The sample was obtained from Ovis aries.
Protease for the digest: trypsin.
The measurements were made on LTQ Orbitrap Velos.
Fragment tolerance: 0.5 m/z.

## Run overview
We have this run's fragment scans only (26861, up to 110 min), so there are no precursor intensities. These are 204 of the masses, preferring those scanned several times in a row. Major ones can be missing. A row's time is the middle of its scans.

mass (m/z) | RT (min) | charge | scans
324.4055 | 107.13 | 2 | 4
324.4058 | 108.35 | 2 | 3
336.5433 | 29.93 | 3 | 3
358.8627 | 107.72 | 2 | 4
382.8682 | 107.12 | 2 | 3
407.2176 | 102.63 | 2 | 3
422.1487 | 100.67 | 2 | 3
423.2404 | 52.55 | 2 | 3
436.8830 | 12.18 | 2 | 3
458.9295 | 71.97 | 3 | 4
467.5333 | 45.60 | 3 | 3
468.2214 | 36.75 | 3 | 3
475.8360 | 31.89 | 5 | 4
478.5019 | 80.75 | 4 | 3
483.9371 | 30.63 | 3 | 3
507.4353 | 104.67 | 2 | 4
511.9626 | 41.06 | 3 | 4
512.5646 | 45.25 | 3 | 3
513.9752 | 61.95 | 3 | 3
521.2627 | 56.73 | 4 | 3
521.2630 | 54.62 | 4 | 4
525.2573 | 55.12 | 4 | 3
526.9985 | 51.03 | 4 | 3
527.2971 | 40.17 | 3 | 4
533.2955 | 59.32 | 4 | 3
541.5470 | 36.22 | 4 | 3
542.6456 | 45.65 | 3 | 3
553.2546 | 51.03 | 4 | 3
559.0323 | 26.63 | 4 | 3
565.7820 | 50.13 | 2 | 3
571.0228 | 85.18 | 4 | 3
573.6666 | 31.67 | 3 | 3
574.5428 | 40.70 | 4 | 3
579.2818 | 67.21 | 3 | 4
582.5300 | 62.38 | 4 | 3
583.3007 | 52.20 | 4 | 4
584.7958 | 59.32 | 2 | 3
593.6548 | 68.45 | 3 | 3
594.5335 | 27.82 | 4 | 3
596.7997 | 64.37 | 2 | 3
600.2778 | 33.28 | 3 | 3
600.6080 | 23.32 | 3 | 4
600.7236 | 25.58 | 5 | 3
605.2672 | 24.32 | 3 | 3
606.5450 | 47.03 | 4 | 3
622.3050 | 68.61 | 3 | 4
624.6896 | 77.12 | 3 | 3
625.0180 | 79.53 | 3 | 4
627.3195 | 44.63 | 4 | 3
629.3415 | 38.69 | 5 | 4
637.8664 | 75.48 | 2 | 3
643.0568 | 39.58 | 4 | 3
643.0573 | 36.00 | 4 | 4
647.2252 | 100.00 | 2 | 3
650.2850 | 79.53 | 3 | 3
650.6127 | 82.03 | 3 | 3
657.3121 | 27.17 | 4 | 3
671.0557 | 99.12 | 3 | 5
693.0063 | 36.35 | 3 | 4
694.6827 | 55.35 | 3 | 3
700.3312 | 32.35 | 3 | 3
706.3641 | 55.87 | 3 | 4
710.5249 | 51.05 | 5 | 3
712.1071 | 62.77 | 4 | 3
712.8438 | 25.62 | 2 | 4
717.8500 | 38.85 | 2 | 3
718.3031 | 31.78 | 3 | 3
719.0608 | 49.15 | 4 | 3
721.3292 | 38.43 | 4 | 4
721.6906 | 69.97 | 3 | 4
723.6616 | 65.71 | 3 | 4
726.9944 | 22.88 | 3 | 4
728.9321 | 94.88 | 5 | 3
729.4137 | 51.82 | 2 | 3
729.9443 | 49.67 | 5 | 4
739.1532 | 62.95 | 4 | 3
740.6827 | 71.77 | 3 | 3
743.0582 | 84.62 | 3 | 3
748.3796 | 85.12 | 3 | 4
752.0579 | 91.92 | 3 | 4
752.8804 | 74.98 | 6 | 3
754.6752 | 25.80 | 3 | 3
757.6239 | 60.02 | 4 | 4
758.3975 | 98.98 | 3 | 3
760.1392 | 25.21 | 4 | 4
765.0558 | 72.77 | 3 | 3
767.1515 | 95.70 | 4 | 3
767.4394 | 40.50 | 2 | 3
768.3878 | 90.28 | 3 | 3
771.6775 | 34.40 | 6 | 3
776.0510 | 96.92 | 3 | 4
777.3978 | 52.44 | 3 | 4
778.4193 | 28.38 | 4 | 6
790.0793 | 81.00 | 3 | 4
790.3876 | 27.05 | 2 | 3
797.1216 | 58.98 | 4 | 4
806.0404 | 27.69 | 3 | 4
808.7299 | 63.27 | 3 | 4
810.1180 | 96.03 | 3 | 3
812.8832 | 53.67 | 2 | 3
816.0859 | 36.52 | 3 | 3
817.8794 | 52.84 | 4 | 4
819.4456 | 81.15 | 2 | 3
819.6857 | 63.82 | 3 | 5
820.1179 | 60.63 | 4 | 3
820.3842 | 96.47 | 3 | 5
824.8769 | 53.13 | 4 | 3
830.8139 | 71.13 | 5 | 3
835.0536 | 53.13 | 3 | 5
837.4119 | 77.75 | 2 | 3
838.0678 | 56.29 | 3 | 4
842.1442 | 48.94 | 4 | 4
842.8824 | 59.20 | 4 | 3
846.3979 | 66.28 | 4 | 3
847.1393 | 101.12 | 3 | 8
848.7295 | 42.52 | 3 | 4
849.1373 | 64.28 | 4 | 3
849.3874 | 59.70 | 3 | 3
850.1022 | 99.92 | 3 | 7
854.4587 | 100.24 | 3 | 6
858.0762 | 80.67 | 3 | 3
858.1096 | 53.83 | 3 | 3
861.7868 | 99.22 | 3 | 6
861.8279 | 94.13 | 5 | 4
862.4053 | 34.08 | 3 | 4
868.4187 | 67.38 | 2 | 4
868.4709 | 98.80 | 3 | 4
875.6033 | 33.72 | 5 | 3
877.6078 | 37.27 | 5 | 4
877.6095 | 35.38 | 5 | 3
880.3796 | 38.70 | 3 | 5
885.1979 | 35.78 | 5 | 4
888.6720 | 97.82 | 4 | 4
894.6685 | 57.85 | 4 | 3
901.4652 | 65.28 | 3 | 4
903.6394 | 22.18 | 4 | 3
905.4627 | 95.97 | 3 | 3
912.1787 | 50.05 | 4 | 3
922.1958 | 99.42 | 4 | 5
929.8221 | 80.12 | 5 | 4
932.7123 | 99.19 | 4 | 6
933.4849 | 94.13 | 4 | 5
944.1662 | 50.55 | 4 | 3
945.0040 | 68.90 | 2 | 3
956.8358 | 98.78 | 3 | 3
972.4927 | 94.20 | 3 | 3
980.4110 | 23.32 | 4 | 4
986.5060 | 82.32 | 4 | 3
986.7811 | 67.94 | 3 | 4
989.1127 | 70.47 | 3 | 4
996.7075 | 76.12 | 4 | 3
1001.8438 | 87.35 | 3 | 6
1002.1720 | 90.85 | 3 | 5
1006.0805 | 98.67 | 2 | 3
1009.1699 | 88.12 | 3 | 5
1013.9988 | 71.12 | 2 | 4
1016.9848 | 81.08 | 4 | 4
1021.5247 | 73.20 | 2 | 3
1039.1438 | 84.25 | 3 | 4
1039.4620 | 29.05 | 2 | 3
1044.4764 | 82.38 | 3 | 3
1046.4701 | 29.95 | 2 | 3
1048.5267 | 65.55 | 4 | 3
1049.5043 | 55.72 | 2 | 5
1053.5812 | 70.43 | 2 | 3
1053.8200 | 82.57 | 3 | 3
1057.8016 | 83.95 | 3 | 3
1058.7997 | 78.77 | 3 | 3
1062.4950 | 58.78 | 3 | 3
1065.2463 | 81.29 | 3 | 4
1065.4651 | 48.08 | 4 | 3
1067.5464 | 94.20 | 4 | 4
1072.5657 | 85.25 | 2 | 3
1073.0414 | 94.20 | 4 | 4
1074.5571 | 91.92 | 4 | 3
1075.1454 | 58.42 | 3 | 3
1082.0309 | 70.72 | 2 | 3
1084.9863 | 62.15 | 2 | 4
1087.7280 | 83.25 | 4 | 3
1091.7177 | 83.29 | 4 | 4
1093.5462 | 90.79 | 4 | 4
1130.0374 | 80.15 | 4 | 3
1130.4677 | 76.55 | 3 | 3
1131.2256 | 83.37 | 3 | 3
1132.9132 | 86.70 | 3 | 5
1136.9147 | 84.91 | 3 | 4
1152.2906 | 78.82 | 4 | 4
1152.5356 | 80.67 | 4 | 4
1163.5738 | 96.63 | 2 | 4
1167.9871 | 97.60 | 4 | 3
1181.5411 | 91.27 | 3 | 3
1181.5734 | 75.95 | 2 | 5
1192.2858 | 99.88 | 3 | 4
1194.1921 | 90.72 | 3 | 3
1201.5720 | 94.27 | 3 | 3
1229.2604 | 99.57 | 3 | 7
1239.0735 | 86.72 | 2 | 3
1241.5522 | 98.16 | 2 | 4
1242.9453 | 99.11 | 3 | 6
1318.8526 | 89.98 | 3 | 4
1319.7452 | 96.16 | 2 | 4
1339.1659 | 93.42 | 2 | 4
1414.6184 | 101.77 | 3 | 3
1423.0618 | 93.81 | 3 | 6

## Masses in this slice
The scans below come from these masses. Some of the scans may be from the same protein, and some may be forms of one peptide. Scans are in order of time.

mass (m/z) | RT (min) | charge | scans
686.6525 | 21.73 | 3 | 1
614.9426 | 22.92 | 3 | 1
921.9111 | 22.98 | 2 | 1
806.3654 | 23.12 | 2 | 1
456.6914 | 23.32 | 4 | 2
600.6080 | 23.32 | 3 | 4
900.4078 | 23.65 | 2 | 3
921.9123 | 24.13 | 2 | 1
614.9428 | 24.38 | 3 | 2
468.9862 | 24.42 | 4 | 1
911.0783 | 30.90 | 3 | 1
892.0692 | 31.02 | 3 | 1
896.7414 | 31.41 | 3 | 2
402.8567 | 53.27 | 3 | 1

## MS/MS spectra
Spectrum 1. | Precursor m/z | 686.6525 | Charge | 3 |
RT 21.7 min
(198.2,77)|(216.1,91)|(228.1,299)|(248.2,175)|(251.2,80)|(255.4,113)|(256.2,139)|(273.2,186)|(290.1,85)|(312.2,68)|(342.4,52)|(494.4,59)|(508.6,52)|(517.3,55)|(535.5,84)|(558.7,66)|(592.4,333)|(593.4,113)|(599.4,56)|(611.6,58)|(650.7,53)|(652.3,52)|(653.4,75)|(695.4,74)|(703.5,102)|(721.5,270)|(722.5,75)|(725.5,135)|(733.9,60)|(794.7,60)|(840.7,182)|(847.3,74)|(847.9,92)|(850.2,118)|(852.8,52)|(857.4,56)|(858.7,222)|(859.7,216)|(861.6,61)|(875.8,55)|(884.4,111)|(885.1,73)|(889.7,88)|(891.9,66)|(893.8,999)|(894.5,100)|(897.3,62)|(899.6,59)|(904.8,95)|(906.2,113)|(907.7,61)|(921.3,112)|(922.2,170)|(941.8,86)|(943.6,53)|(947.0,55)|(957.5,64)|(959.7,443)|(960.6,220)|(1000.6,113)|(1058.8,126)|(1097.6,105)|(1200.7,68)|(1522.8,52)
Labelled peaks:
y2+ 248.2
y5+ 535.5
y6+ 592.4
y7+ 721.5
y8+ 858.7
y9+ 959.7
y10+ 1058.8
y15++ 850.2
y16++ 893.8
y17++ 957.5
b2+ 273.2
b8+ 1000.6
b10+ 1200.7
b12++ 733.9
b16++ 906.2
y5-H2O+ 517.3
y7-H2O+ 703.5
b2-H2O+ 255.4
b2-NH3+ 256.2
b3-H2O+ 342.4
b16-H2O++ 897.3
y7+ 13C 722.5
y9+ 13C 960.6
Best candidate: [Carbamidomethyl]-SKSSYTC[Carbamidomethyl]EVTHEGSTVTK - likely, 65%; alternatively SK[Carbamidomethyl]SSYTC[Carbamidomethyl]EVTHEGSTVTK - unlikely, 20%
Source protein: Ig-like domain-containing protein (JEQ12_007521, A0A836CU14)

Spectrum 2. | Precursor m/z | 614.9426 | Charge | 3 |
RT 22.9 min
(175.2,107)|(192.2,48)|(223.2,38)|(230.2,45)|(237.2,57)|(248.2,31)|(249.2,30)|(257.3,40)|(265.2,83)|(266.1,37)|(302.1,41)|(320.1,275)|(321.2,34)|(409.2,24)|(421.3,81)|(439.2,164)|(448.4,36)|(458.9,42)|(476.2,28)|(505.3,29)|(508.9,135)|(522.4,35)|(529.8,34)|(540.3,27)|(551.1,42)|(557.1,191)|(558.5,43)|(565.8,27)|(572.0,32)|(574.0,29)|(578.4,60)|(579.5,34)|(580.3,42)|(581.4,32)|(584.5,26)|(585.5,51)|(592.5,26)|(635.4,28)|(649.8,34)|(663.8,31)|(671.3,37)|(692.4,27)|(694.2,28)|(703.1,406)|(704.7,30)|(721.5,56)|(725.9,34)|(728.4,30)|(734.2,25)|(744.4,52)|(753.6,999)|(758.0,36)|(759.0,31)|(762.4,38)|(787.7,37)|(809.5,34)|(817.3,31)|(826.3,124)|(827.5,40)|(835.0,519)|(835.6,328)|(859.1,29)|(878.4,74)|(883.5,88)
Labelled peaks:
y2+ 248.2
y4+ 448.4
y6+ 592.5
y7+ 721.5
y9++ 508.9
y10++ 558.5
y12++ 703.1
y13++ 753.6
y14++ 835.0
y14+++ 557.1
b2+ 175.2
b4+ 439.2
b6+ 728.4
b3-H2O+ 320.1
b4-H2O+ 421.3
y14-H2O++ or y14-NH3++ 826.3
Best candidate: SSYTC[Carbamidomethyl]EVTH[Carbamidomethyl]EGSTVTK - likely, 65%
Source protein: Ig-like domain-containing protein (JEQ12_007521, A0A836CU14), if the peptide is right

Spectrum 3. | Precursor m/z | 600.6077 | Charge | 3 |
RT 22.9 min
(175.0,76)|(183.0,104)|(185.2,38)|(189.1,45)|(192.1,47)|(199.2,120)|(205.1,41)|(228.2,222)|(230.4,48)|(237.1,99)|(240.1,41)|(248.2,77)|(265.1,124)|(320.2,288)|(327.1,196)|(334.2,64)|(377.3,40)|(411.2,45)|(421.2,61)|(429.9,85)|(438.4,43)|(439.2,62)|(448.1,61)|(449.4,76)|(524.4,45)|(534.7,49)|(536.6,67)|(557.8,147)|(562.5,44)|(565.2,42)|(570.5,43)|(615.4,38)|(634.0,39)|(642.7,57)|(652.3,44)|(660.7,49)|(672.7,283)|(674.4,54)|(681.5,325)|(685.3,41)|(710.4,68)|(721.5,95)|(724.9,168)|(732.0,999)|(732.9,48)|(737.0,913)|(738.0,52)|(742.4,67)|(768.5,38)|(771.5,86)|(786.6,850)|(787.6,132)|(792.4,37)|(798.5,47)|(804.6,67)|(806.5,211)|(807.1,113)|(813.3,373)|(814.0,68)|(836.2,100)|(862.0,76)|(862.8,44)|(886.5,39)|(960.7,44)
Labelled peaks:
y2+ 248.2
y7+ 721.5
y8++ 429.9
y12++ 681.5
y13++ 732.0
y14++ 813.3
b2+ 175.0
b4+ 439.2
b6+ 742.4
y12-H2O++ 672.7
b3-H2O+ 320.2
Best candidate: SSYTC[Carbamidomethyl]E[Methyl]VTHEGSTVTK - possible, 55%; alternatively SSYTC[Carbamidomethyl]EVTHE[Methyl]GSTVTK - unlikely, 20%
Source protein: Ig-like domain-containing protein (JEQ12_007521, A0A836CU14), if the peptide is right

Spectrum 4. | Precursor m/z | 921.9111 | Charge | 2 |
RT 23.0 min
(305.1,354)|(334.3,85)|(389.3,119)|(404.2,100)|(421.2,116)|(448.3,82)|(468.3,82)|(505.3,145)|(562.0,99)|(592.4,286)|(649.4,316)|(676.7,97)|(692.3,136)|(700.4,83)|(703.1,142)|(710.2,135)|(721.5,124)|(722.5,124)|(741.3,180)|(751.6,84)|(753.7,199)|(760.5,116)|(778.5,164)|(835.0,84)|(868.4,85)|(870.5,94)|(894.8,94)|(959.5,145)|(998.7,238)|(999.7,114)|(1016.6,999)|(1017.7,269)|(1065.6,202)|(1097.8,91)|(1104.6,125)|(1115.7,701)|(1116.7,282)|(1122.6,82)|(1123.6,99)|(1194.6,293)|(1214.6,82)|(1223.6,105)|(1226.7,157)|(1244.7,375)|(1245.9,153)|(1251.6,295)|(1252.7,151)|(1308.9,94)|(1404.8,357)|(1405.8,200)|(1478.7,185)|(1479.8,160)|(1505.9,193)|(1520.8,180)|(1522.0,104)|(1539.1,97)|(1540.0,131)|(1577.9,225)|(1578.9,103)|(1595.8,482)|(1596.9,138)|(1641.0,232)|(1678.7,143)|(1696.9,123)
Labelled peaks: no ion series assigned
Best candidate: none found

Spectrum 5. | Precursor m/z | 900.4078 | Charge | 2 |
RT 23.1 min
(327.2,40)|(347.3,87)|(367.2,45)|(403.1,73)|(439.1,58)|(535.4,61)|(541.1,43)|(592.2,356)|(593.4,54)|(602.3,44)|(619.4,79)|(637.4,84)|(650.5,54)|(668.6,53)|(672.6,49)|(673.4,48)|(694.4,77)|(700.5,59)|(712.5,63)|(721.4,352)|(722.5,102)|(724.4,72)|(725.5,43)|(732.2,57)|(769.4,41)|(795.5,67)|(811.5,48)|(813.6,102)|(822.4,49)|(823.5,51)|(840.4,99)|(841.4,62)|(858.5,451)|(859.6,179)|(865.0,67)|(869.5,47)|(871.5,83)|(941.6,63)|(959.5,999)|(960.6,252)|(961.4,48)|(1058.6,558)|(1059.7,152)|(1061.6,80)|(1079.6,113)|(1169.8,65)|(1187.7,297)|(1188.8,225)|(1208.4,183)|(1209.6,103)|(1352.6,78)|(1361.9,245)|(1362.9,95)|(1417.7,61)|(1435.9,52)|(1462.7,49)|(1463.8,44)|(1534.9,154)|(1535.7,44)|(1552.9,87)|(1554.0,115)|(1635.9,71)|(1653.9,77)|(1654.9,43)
Labelled peaks:
y3+ 347.3
y5+ 535.4
y6+ 592.2
y7+ 721.4
y8+ 858.5
y9+ 959.5
y10+ 1058.6
y11+ 1187.7
y12+ 1361.9
y13+ 1462.7
y14++ 813.6
b9+ 1079.6
b12+ 1352.6
b15+ 1653.9
y8-H2O+ 840.4
y9-H2O+ 941.6
y11-H2O+ 1169.8
b6-H2O+ 724.4
b7-H2O+ 823.5
b9-H2O+ 1061.6
b15-H2O+ 1635.9
y6+ 13C 593.4
y7+ 13C 722.5
b6-H2O+ 13C 725.5
y8+ 13C 859.6
y9+ 13C 960.6
y10+ 13C 1059.7
y11+ 13C 1188.8
y12+ 13C 1362.9
y13+ 13C 1463.8
b15+ 13C 1654.9
Best candidate: SSYTC[Propionamide]EVTHEGSTVTK - probable, 90%
Source protein: Ig-like domain-containing protein (JEQ12_007521, A0A836CU14)

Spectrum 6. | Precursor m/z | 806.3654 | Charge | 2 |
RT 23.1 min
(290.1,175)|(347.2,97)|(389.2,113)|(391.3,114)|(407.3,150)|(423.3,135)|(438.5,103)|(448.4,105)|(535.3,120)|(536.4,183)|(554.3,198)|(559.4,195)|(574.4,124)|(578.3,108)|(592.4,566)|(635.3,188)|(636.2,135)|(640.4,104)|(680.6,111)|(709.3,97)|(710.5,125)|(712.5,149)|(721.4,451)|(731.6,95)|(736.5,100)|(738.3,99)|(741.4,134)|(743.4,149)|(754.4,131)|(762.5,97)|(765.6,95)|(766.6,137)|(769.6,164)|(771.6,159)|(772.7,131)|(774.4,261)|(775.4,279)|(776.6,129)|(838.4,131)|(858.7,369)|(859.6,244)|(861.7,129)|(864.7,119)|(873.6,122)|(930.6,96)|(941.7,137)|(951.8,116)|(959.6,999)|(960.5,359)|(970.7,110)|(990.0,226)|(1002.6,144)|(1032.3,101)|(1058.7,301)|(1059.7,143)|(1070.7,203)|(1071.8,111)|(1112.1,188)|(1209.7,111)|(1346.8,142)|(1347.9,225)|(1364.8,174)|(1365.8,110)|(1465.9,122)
Compared with scan 5, this peptide measures about 188.08 Da lighter. The peaks in common include scan 5's y3+, y5+, y6+, y7+, y8+, y9+ and y10+. Moved by the same mass: scan 5's b15+ to 1465.9 (b13+ here).
Labelled peaks:
y3+ 347.2
y4+ 448.4
y5+ 535.3
y6+ 592.4
y7+ 721.4
y8+ 858.7
y9+ 959.6
y10+ 1058.7
y12+ 1347.9
b4+ 554.3
b6+ 754.4
b12+ 1364.8
b13+ 1465.9
y6-H2O+ 574.4
b3-H2O+ 407.3
b5-H2O+ 635.3
b6-H2O+ 736.5
y8+ 13C 859.6
y9+ 13C 960.5
y10+ 13C 1059.7
b12+ 13C 1365.8
Best candidate: YTC[Carbamidomethyl]EVTHEGSTVTK - confident, 99%
Source protein: Ig-like domain-containing protein (JEQ12_007521, A0A836CU14)

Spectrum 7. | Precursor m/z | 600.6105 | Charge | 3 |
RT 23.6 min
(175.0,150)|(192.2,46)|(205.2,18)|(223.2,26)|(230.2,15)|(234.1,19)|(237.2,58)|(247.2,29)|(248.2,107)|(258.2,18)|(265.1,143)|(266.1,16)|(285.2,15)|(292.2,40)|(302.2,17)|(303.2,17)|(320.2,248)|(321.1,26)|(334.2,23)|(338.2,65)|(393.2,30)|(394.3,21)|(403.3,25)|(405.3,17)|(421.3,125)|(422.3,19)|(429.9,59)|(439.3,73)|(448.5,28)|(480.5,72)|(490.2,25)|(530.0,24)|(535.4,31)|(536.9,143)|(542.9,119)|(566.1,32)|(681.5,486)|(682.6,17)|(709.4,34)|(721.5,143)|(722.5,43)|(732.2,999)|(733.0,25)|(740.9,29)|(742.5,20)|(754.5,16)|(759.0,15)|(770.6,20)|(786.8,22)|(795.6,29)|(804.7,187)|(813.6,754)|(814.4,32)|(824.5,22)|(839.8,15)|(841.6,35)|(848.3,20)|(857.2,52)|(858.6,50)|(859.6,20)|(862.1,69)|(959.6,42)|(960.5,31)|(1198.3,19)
The same neutral mass as scan 5, in a different charge state and at about the same time. The peaks in common include scan 5's y5+, y7+, y8+, y9+ and y14++.
Labelled peaks:
y2+ 248.2
y4+ 448.5
y5+ 535.4
y7+ 721.5
y8+ 858.6
y8++ 429.9
y9+ 959.6
y9++ 480.5
y10++ 530.0
y12++ 681.5
y13++ 732.2
y14++ 813.6
y14+++ 542.9
y15++ 857.2
b3+ 338.2
b4+ 439.3
y14-H2O++ 804.7
y14-H2O+++ 536.9
b3-H2O+ 320.2
y7+ 13C 722.5
y8+ 13C 859.6
y9+ 13C 960.5
Best candidate: SSYTC[Propionamide]EVTHEGSTVTK - likely, 75%
Source protein: Ig-like domain-containing protein (JEQ12_007521, A0A836CU14), if the peptide is right

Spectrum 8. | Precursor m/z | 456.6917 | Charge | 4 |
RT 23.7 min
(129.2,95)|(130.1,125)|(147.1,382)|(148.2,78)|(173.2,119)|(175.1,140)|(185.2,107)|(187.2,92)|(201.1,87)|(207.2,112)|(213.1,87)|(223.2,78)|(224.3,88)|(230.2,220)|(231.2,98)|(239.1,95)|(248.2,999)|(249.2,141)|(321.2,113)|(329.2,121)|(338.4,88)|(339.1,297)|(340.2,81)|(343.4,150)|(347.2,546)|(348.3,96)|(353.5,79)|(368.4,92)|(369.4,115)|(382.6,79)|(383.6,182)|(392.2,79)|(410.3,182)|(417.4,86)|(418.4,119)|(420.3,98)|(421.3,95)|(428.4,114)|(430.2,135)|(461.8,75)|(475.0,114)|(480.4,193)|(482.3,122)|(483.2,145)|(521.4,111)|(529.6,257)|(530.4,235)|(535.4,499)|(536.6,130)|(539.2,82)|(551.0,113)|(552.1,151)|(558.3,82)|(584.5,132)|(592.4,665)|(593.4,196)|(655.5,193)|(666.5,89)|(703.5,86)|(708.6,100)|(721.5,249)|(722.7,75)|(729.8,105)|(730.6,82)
Compared with scan 5, this peptide measures about 23.94 Da heavier. Shared peaks include scan 5's y3+, y5+, y6+ and y7+.
Labelled peaks:
y1+ 147.1
y2+ 248.2
y3+ 347.2
y5+ 535.4
y6+ 592.4
y7+ 721.5
y9++ 480.4
y10+++ 353.5
b2+ 175.1
y1-H2O+ 129.2
y2-H2O+ 230.2
y5+ 13C 536.6
y6+ 13C 593.4
Best candidate: SSYTC[Carbamidomethyl]EVTHEGSTVTK and a calcium ion in place of two protons (+37.947 Da), position not fixed by the fragments - probable, 90%
Source protein: Ig-like domain-containing protein (JEQ12_007521, A0A836CU14)

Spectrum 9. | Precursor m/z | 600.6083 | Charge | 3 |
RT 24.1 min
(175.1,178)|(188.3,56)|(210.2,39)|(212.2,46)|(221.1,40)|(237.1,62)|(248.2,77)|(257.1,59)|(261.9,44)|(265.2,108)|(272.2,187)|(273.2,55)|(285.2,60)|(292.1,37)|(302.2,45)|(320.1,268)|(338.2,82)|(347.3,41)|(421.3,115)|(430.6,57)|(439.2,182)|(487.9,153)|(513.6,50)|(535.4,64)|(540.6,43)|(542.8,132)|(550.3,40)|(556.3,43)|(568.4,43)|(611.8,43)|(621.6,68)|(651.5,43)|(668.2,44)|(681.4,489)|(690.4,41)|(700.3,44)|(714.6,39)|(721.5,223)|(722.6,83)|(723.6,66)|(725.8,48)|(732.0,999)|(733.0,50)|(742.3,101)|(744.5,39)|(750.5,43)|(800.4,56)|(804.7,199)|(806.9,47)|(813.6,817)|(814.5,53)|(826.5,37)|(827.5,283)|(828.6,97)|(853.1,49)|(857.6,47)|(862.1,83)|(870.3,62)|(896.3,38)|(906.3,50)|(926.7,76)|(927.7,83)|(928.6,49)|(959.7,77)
Same neutral mass as scan 5, in a different charge state. The peaks in common include that scan's y3+, y5+, y7+ and y14++.
Labelled peaks:
y2+ 248.2
y3+ 347.3
y5+ 535.4
y7+ 721.5
y12++ 681.4
y13++ 732.0
y14++ 813.6
y14+++ 542.8
b2+ 175.1
b3+ 338.2
b4+ 439.2
b6+ 742.3
b15++ 827.5
y14-H2O++ 804.7
y7+ 13C 722.6
Best candidate: SSYTC[Propionamide]EVTHEGSTVTK - likely, 70%
Source protein: Ig-like domain-containing protein (JEQ12_007521, A0A836CU14), if the peptide is right

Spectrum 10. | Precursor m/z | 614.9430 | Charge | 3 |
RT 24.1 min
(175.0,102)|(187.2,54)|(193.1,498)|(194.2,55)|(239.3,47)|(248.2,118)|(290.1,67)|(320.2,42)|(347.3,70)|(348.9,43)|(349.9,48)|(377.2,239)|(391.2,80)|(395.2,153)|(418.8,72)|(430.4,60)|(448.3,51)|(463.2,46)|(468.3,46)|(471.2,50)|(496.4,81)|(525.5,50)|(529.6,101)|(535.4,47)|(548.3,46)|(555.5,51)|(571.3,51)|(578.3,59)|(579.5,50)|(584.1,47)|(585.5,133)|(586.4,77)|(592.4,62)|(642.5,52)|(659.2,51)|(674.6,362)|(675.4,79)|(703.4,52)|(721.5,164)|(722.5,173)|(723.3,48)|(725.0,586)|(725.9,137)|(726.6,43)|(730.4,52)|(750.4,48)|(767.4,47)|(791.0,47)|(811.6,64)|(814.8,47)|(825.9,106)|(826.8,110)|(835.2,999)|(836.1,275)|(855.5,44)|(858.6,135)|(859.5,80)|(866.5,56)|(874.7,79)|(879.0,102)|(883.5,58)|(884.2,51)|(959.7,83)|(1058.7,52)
Labelled peaks: no ion series assigned
Best candidate: unknown

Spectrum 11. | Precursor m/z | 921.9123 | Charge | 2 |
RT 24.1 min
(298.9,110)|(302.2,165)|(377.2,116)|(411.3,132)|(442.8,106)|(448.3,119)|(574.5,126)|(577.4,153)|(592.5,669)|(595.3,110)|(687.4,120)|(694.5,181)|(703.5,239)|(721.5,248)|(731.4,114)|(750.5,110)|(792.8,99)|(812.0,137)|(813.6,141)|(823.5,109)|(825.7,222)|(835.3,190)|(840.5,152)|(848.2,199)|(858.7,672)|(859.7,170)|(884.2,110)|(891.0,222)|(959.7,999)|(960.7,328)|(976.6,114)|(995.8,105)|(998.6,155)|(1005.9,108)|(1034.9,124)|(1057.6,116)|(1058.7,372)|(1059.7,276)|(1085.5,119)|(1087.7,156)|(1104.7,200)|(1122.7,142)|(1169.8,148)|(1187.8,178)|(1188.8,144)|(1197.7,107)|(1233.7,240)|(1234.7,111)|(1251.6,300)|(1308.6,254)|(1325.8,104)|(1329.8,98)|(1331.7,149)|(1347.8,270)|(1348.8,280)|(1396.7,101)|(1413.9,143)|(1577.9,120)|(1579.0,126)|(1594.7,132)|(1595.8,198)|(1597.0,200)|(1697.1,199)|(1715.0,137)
Compared with scan 5, this peptide measures about 43.01 Da heavier. Shared peaks include that scan's y6+, y7+, y8+, y9+, y10+ and y11+. Shifted by that mass: that scan's b9+ to 1122.7.
Labelled peaks:
y4+ 448.3
y6+ 592.5
y7+ 721.5
y8+ 858.7
y9+ 959.7
y10+ 1058.7
y11+ 1187.8
y12+ 1347.8
b9+ 1122.7
b10+ 1251.6
b11+ 1308.6
b14+ 1595.8
y6-H2O+ 574.5
y7-H2O+ 703.5
y11-H2O+ 1169.8
b10-H2O+ 1233.7
b14-H2O+ 1577.9
y8+ 13C 859.7
y9+ 13C 960.7
y10+ 13C 1059.7
y11+ 13C 1188.8
b10-H2O+ 13C 1234.7
y12+ 13C 1348.8
b14-H2O+ 13C 1579.0
b14+ 13C 1597.0
Best candidate: [Carbamidomethyl]-SSYTC[Carbamidomethyl]EVTHEGSTVTK - likely, 65%
Source protein: Ig-like domain-containing protein (JEQ12_007521, A0A836CU14), if the peptide is right

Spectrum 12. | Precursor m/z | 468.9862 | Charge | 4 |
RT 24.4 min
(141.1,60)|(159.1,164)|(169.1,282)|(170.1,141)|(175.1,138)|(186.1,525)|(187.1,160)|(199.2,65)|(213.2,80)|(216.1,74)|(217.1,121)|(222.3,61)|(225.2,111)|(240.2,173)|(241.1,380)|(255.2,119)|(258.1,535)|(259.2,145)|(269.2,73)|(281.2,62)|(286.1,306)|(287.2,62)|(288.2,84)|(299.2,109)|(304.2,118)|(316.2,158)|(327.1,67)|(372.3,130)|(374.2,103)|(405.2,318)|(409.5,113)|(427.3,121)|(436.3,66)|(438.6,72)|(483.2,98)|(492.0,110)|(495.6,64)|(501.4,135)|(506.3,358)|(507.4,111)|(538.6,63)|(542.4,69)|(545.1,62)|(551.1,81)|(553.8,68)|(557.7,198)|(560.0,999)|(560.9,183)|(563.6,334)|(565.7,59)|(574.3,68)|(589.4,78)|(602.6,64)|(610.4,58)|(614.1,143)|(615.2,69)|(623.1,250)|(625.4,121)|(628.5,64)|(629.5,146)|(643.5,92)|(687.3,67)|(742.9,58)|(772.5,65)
Labelled peaks:
y1+ 175.1
y2+ 304.2
y3+ 405.2
y4+ 506.3
y5+ 643.5
y6+ 772.5
y7++ 436.3
y9++ 574.3
y10++ 623.1
y13+++ 563.6
b2+ 186.1
b3+ 372.3
b5+ 629.5
y5-H2O+ 625.4
b2-NH3+ 169.1
b4-H2O+ 483.2
immonium W 159.1
y4+ 13C 507.4
Best candidate: GKWEKPFEVEHTTER - confident, 99%
Source protein: Alpha-1-antiproteinase (P12725)

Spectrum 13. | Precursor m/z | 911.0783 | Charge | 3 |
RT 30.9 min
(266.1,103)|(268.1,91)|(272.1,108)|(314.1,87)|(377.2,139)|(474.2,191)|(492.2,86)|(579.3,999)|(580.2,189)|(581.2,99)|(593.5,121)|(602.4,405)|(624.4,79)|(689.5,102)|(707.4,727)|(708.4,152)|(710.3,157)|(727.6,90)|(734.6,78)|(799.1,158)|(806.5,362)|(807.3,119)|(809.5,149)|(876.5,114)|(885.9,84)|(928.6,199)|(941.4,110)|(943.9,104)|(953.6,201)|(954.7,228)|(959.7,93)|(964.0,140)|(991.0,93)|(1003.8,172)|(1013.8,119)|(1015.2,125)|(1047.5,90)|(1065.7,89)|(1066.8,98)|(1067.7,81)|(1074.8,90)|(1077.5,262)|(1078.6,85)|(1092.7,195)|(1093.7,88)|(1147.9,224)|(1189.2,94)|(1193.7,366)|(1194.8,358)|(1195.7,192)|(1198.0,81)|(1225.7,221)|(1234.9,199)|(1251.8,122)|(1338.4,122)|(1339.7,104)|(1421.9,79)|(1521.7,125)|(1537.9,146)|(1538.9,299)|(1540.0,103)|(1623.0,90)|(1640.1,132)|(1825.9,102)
Labelled peaks:
y2+ 266.1
y5+ 579.3
y6+ 707.4
y7+ 806.5
y9+ 1092.7
y10+ 1193.7
y14+ 1537.9
y16+++ 602.4
y21++ 1198.0
y21+++ 799.1
b8+ 928.6
b9+ 1065.7
b11+ 1251.8
b14+ 1538.9
b19++ 1077.5
y3-H2O+ 377.2
y6-H2O+ 689.5
b6-H2O+ 710.3
b7-H2O+ 809.5
b9-H2O+ 1047.5
b13-H2O+ 1421.9
b17-H2O++ 954.7
b23+++ or y23-H2O+++ 876.5
y5+ 13C 580.2
y6+ 13C 708.4
y7+ 13C 807.3
y9+ 13C 1093.7
b14+ 13C 1540.0
Best candidate: SSYTC[Carbamidomethyl]EVTHEGSTVTK[Carbamidomethyl]TVKPSEC[Carbamidomethyl]S - possible, 50%; alternatively SSYTC[Carbamidomethyl]EVTHEGSTVTKTVK[Carbamidomethyl]PSEC[Carbamidomethyl]S - unlikely, 15%
Source protein: Ig-like domain-containing protein (JEQ12_007521, A0A836CU14), if the peptide is right

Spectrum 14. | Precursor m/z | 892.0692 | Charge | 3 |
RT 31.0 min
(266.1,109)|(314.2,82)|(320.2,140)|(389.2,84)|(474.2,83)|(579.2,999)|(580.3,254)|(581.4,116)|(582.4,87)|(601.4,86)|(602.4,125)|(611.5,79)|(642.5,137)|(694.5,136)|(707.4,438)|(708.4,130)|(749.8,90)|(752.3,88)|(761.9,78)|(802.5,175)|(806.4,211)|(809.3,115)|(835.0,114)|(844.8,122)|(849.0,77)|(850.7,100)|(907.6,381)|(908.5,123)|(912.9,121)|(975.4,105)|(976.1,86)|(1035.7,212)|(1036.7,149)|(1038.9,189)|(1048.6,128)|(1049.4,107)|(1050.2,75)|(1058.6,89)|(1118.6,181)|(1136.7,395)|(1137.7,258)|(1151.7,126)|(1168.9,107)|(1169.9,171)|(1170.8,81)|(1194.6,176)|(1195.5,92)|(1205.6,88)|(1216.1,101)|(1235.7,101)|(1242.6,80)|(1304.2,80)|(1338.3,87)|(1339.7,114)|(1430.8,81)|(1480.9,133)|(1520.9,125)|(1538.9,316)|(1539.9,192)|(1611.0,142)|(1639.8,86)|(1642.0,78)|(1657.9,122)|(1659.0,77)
Labelled peaks:
y5+ 579.2
y6+ 707.4
y7+ 806.4
y8+ 907.6
y9+ 1035.7
y10+ 1136.7
y11+ 1235.7
y14+ 1480.9
y19++ 1038.9
b10+ 1194.6
b14+ 1538.9
b15+ 1639.8
b3-H2O+ 320.2
b19++ or b9-NH3+ 1048.6
y20++ or y10-H2O+ 1118.6
y5+ 13C 580.3
y6+ 13C 708.4
y8+ 13C 908.5
y9+ 13C 1036.7
y10+ 13C 1137.7
b10+ 13C 1195.5
b14+ 13C 1539.9
Best candidate: SSYTC[Carbamidomethyl]EVTHEGSTVTKTVKPSEC[Carbamidomethyl]S - confident, 99%
Source protein: Ig-like domain-containing protein (JEQ12_007521, A0A836CU14)

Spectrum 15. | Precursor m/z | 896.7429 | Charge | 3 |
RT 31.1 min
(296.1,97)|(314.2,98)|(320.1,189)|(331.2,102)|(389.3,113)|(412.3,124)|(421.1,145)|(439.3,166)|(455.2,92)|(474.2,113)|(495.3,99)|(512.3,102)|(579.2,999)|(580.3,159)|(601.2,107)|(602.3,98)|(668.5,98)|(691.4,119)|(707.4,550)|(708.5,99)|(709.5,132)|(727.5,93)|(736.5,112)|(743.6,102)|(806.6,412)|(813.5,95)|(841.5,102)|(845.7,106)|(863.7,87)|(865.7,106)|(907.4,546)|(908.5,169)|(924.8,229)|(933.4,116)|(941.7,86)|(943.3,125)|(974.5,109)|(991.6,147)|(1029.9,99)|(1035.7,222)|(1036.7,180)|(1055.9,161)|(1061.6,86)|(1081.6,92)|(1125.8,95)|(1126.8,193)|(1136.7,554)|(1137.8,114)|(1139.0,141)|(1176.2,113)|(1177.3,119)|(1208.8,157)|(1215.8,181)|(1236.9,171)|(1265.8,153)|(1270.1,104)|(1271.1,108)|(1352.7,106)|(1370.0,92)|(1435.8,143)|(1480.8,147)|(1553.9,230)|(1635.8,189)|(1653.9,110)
Relative to scan 14, this peptide measures about 14.02 Da heavier. The peaks in common include scan 14's y5+, y6+, y7+, y8+, y9+, y10+ and y14+. Moved by the same mass: that scan's b10+ to 1208.8, b15+ to 1653.9.
Labelled peaks:
y5+ 579.2
y6+ 707.4
y7+ 806.6
y8+ 907.4
y9+ 1035.7
y10+ 1136.7
y14+ 1480.8
y17++ 924.8
y20++ 1125.8
y21++ 1176.2
b4+ 439.3
b7+ 841.5
b10+ 1208.8
b11+ 1265.8
b12+ 1352.7
b13++ 727.5
b15+ 1653.9
b18++ 991.6
b19++ 1055.9
b9-H2O+ 1061.6
b15-H2O+ 1635.8
a7+ 813.5
y5+ 13C 580.3
y6+ 13C 708.5
y8+ 13C 908.5
y9+ 13C 1036.7
y10+ 13C 1137.8
Best candidate: SSYTC[Propionamide]EVTHEGSTVTKTVKPSEC[Carbamidomethyl]S - likely, 70%
Source protein: Ig-like domain-containing protein (JEQ12_007521, A0A836CU14), if the peptide is right

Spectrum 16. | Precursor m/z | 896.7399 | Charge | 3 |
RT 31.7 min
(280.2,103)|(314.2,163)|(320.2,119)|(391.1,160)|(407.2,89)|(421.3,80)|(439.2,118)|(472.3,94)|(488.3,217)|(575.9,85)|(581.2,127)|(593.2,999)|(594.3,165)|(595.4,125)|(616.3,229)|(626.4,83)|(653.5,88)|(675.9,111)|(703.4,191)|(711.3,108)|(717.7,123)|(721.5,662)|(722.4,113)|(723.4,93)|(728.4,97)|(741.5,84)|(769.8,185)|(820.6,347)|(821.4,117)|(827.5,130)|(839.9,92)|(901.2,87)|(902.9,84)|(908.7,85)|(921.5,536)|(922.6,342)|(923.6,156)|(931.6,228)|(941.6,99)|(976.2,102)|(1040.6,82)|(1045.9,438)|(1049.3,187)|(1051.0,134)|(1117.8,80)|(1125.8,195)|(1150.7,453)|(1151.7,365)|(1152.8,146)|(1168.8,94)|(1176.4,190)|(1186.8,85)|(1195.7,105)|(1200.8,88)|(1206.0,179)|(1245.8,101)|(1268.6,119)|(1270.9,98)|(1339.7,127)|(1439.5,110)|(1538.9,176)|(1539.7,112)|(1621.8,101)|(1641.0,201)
Compared with scan 14, this peptide measures about 14.01 Da heavier. The peaks in common include that scan's b14+. Moved by the same mass, divided by the ion's charge: that scan's y5+ to 593.2, y6+ to 721.5, y8+ to 921.5, y10+ to 1150.7, y19++ to 1045.9.
Labelled peaks:
y2+ 280.2
y5+ 593.2
y6+ 721.5
y8+ 921.5
y10+ 1150.7
y10++ 575.9
y12++ 675.9
y17++ 931.6
y19++ 1045.9
y20++ 1125.8
b4+ 439.2
b6+ 728.4
b7+ 827.5
b11++ 626.4
b14+ 1538.9
y6-H2O+ 703.4
b3-H2O+ 320.2
b4-H2O+ 421.3
b15-H2O+ 1621.8
y7+ or b15++ 820.6
y21++ or b10-H2O+ 1176.4
y5+ 13C 594.3
y6+ 13C 722.4
y8+ 13C 922.6
y10+ 13C 1151.7
Best candidate: SSYTC[Carbamidomethyl]EVTHEGSTVTKTVKPSEC[Propionamide]S - likely, 70%
Source protein: Ig-like domain-containing protein (JEQ12_007521, A0A836CU14), if the peptide is right

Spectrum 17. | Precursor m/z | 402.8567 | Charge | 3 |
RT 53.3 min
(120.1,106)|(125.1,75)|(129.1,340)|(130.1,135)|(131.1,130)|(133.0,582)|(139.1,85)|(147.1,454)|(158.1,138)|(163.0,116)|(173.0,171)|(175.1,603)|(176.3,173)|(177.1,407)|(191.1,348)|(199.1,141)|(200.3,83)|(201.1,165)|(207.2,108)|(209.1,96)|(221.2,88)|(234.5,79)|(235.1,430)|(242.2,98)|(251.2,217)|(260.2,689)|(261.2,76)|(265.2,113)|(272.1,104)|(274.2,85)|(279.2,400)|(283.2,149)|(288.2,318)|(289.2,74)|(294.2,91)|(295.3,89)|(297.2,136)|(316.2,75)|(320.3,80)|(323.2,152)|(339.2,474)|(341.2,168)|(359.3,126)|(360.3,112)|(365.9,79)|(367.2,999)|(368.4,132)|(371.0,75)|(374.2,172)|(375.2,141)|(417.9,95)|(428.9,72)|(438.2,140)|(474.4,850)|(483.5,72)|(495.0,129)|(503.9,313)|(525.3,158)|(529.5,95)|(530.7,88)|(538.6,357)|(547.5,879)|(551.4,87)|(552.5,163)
Labelled peaks:
y1+ 147.1
y2+ 260.2
y5++ 339.2
y8++ 503.9
y9++ 547.5
b2+ 201.1
b6++ 316.2
b8++ 474.4
y1-H2O+ 129.1
y2-H2O+ 242.2
a2+ 173.0
Best candidate: LSISETYDLK, carrying a calcium ion in place of two protons (+37.947 Da) at an undetermined site - probable, 90%
Source protein: Alpha-1-antiproteinase (P12725)

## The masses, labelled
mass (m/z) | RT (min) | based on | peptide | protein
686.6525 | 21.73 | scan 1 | [Carbamidomethyl]-SKSSYTC[Carbamidomethyl]EVTHEGSTVTK (site uncertain) | Ig-like domain-containing protein (A0A836CU14)
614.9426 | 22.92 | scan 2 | SSYTC[Carbamidomethyl]EVTH[Carbamidomethyl]EGSTVTK (uncertain) | Ig-like domain-containing protein (A0A836CU14), if the peptide is right
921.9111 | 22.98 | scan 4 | unknown | -
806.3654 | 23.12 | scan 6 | YTC[Carbamidomethyl]EVTHEGSTVTK | Ig-like domain-containing protein (A0A836CU14)
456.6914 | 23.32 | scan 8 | SSYTC[Carbamidomethyl]EVTHEGSTVTK plus a calcium ion in place of two protons (+37.947 Da), site not determined | Ig-like domain-containing protein (A0A836CU14)
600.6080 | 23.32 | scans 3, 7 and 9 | SSYTC[Propionamide]EVTHEGSTVTK (uncertain) | Ig-like domain-containing protein (A0A836CU14), if the peptide is right
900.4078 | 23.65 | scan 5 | SSYTC[Propionamide]EVTHEGSTVTK | Ig-like domain-containing protein (A0A836CU14)
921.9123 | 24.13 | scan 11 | [Carbamidomethyl]-SSYTC[Carbamidomethyl]EVTHEGSTVTK (uncertain) | Ig-like domain-containing protein (A0A836CU14), if the peptide is right
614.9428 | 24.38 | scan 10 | unknown | -
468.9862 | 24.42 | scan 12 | GKWEKPFEVEHTTER | Alpha-1-antiproteinase (P12725)
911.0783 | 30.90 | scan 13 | SSYTC[Carbamidomethyl]EVTHEGSTVTK[Carbamidomethyl]TVKPSEC[Carbamidomethyl]S (uncertain) | Ig-like domain-containing protein (A0A836CU14), if the peptide is right
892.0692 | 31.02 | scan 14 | SSYTC[Carbamidomethyl]EVTHEGSTVTKTVKPSEC[Carbamidomethyl]S | Ig-like domain-containing protein (A0A836CU14)
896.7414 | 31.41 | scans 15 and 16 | SSYTC[Carbamidomethyl]EVTHEGSTVTKTVKPSEC[Propionamide]S (uncertain) | Ig-like domain-containing protein (A0A836CU14), if the peptide is right
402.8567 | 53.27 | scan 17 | LSISETYDLK with a calcium ion in place of two protons (+37.947 Da) (unlocalised) | Alpha-1-antiproteinase (P12725)

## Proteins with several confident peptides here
- Scans 1, 5, 6, 8 and 14: 4 peptides of Ig-like domain-containing protein (JEQ12_007521, A0A836CU14). These scans cover residues 430-455 of its 455 residues. Scans 2, 3, 7, 9, 11, 13, 15 and 16 may belong here too.
- Scans 12 and 17: 2 peptides of Alpha-1-antiproteinase (P12725). These scans cover residues 214-228 and 313-322 of its 416 residues.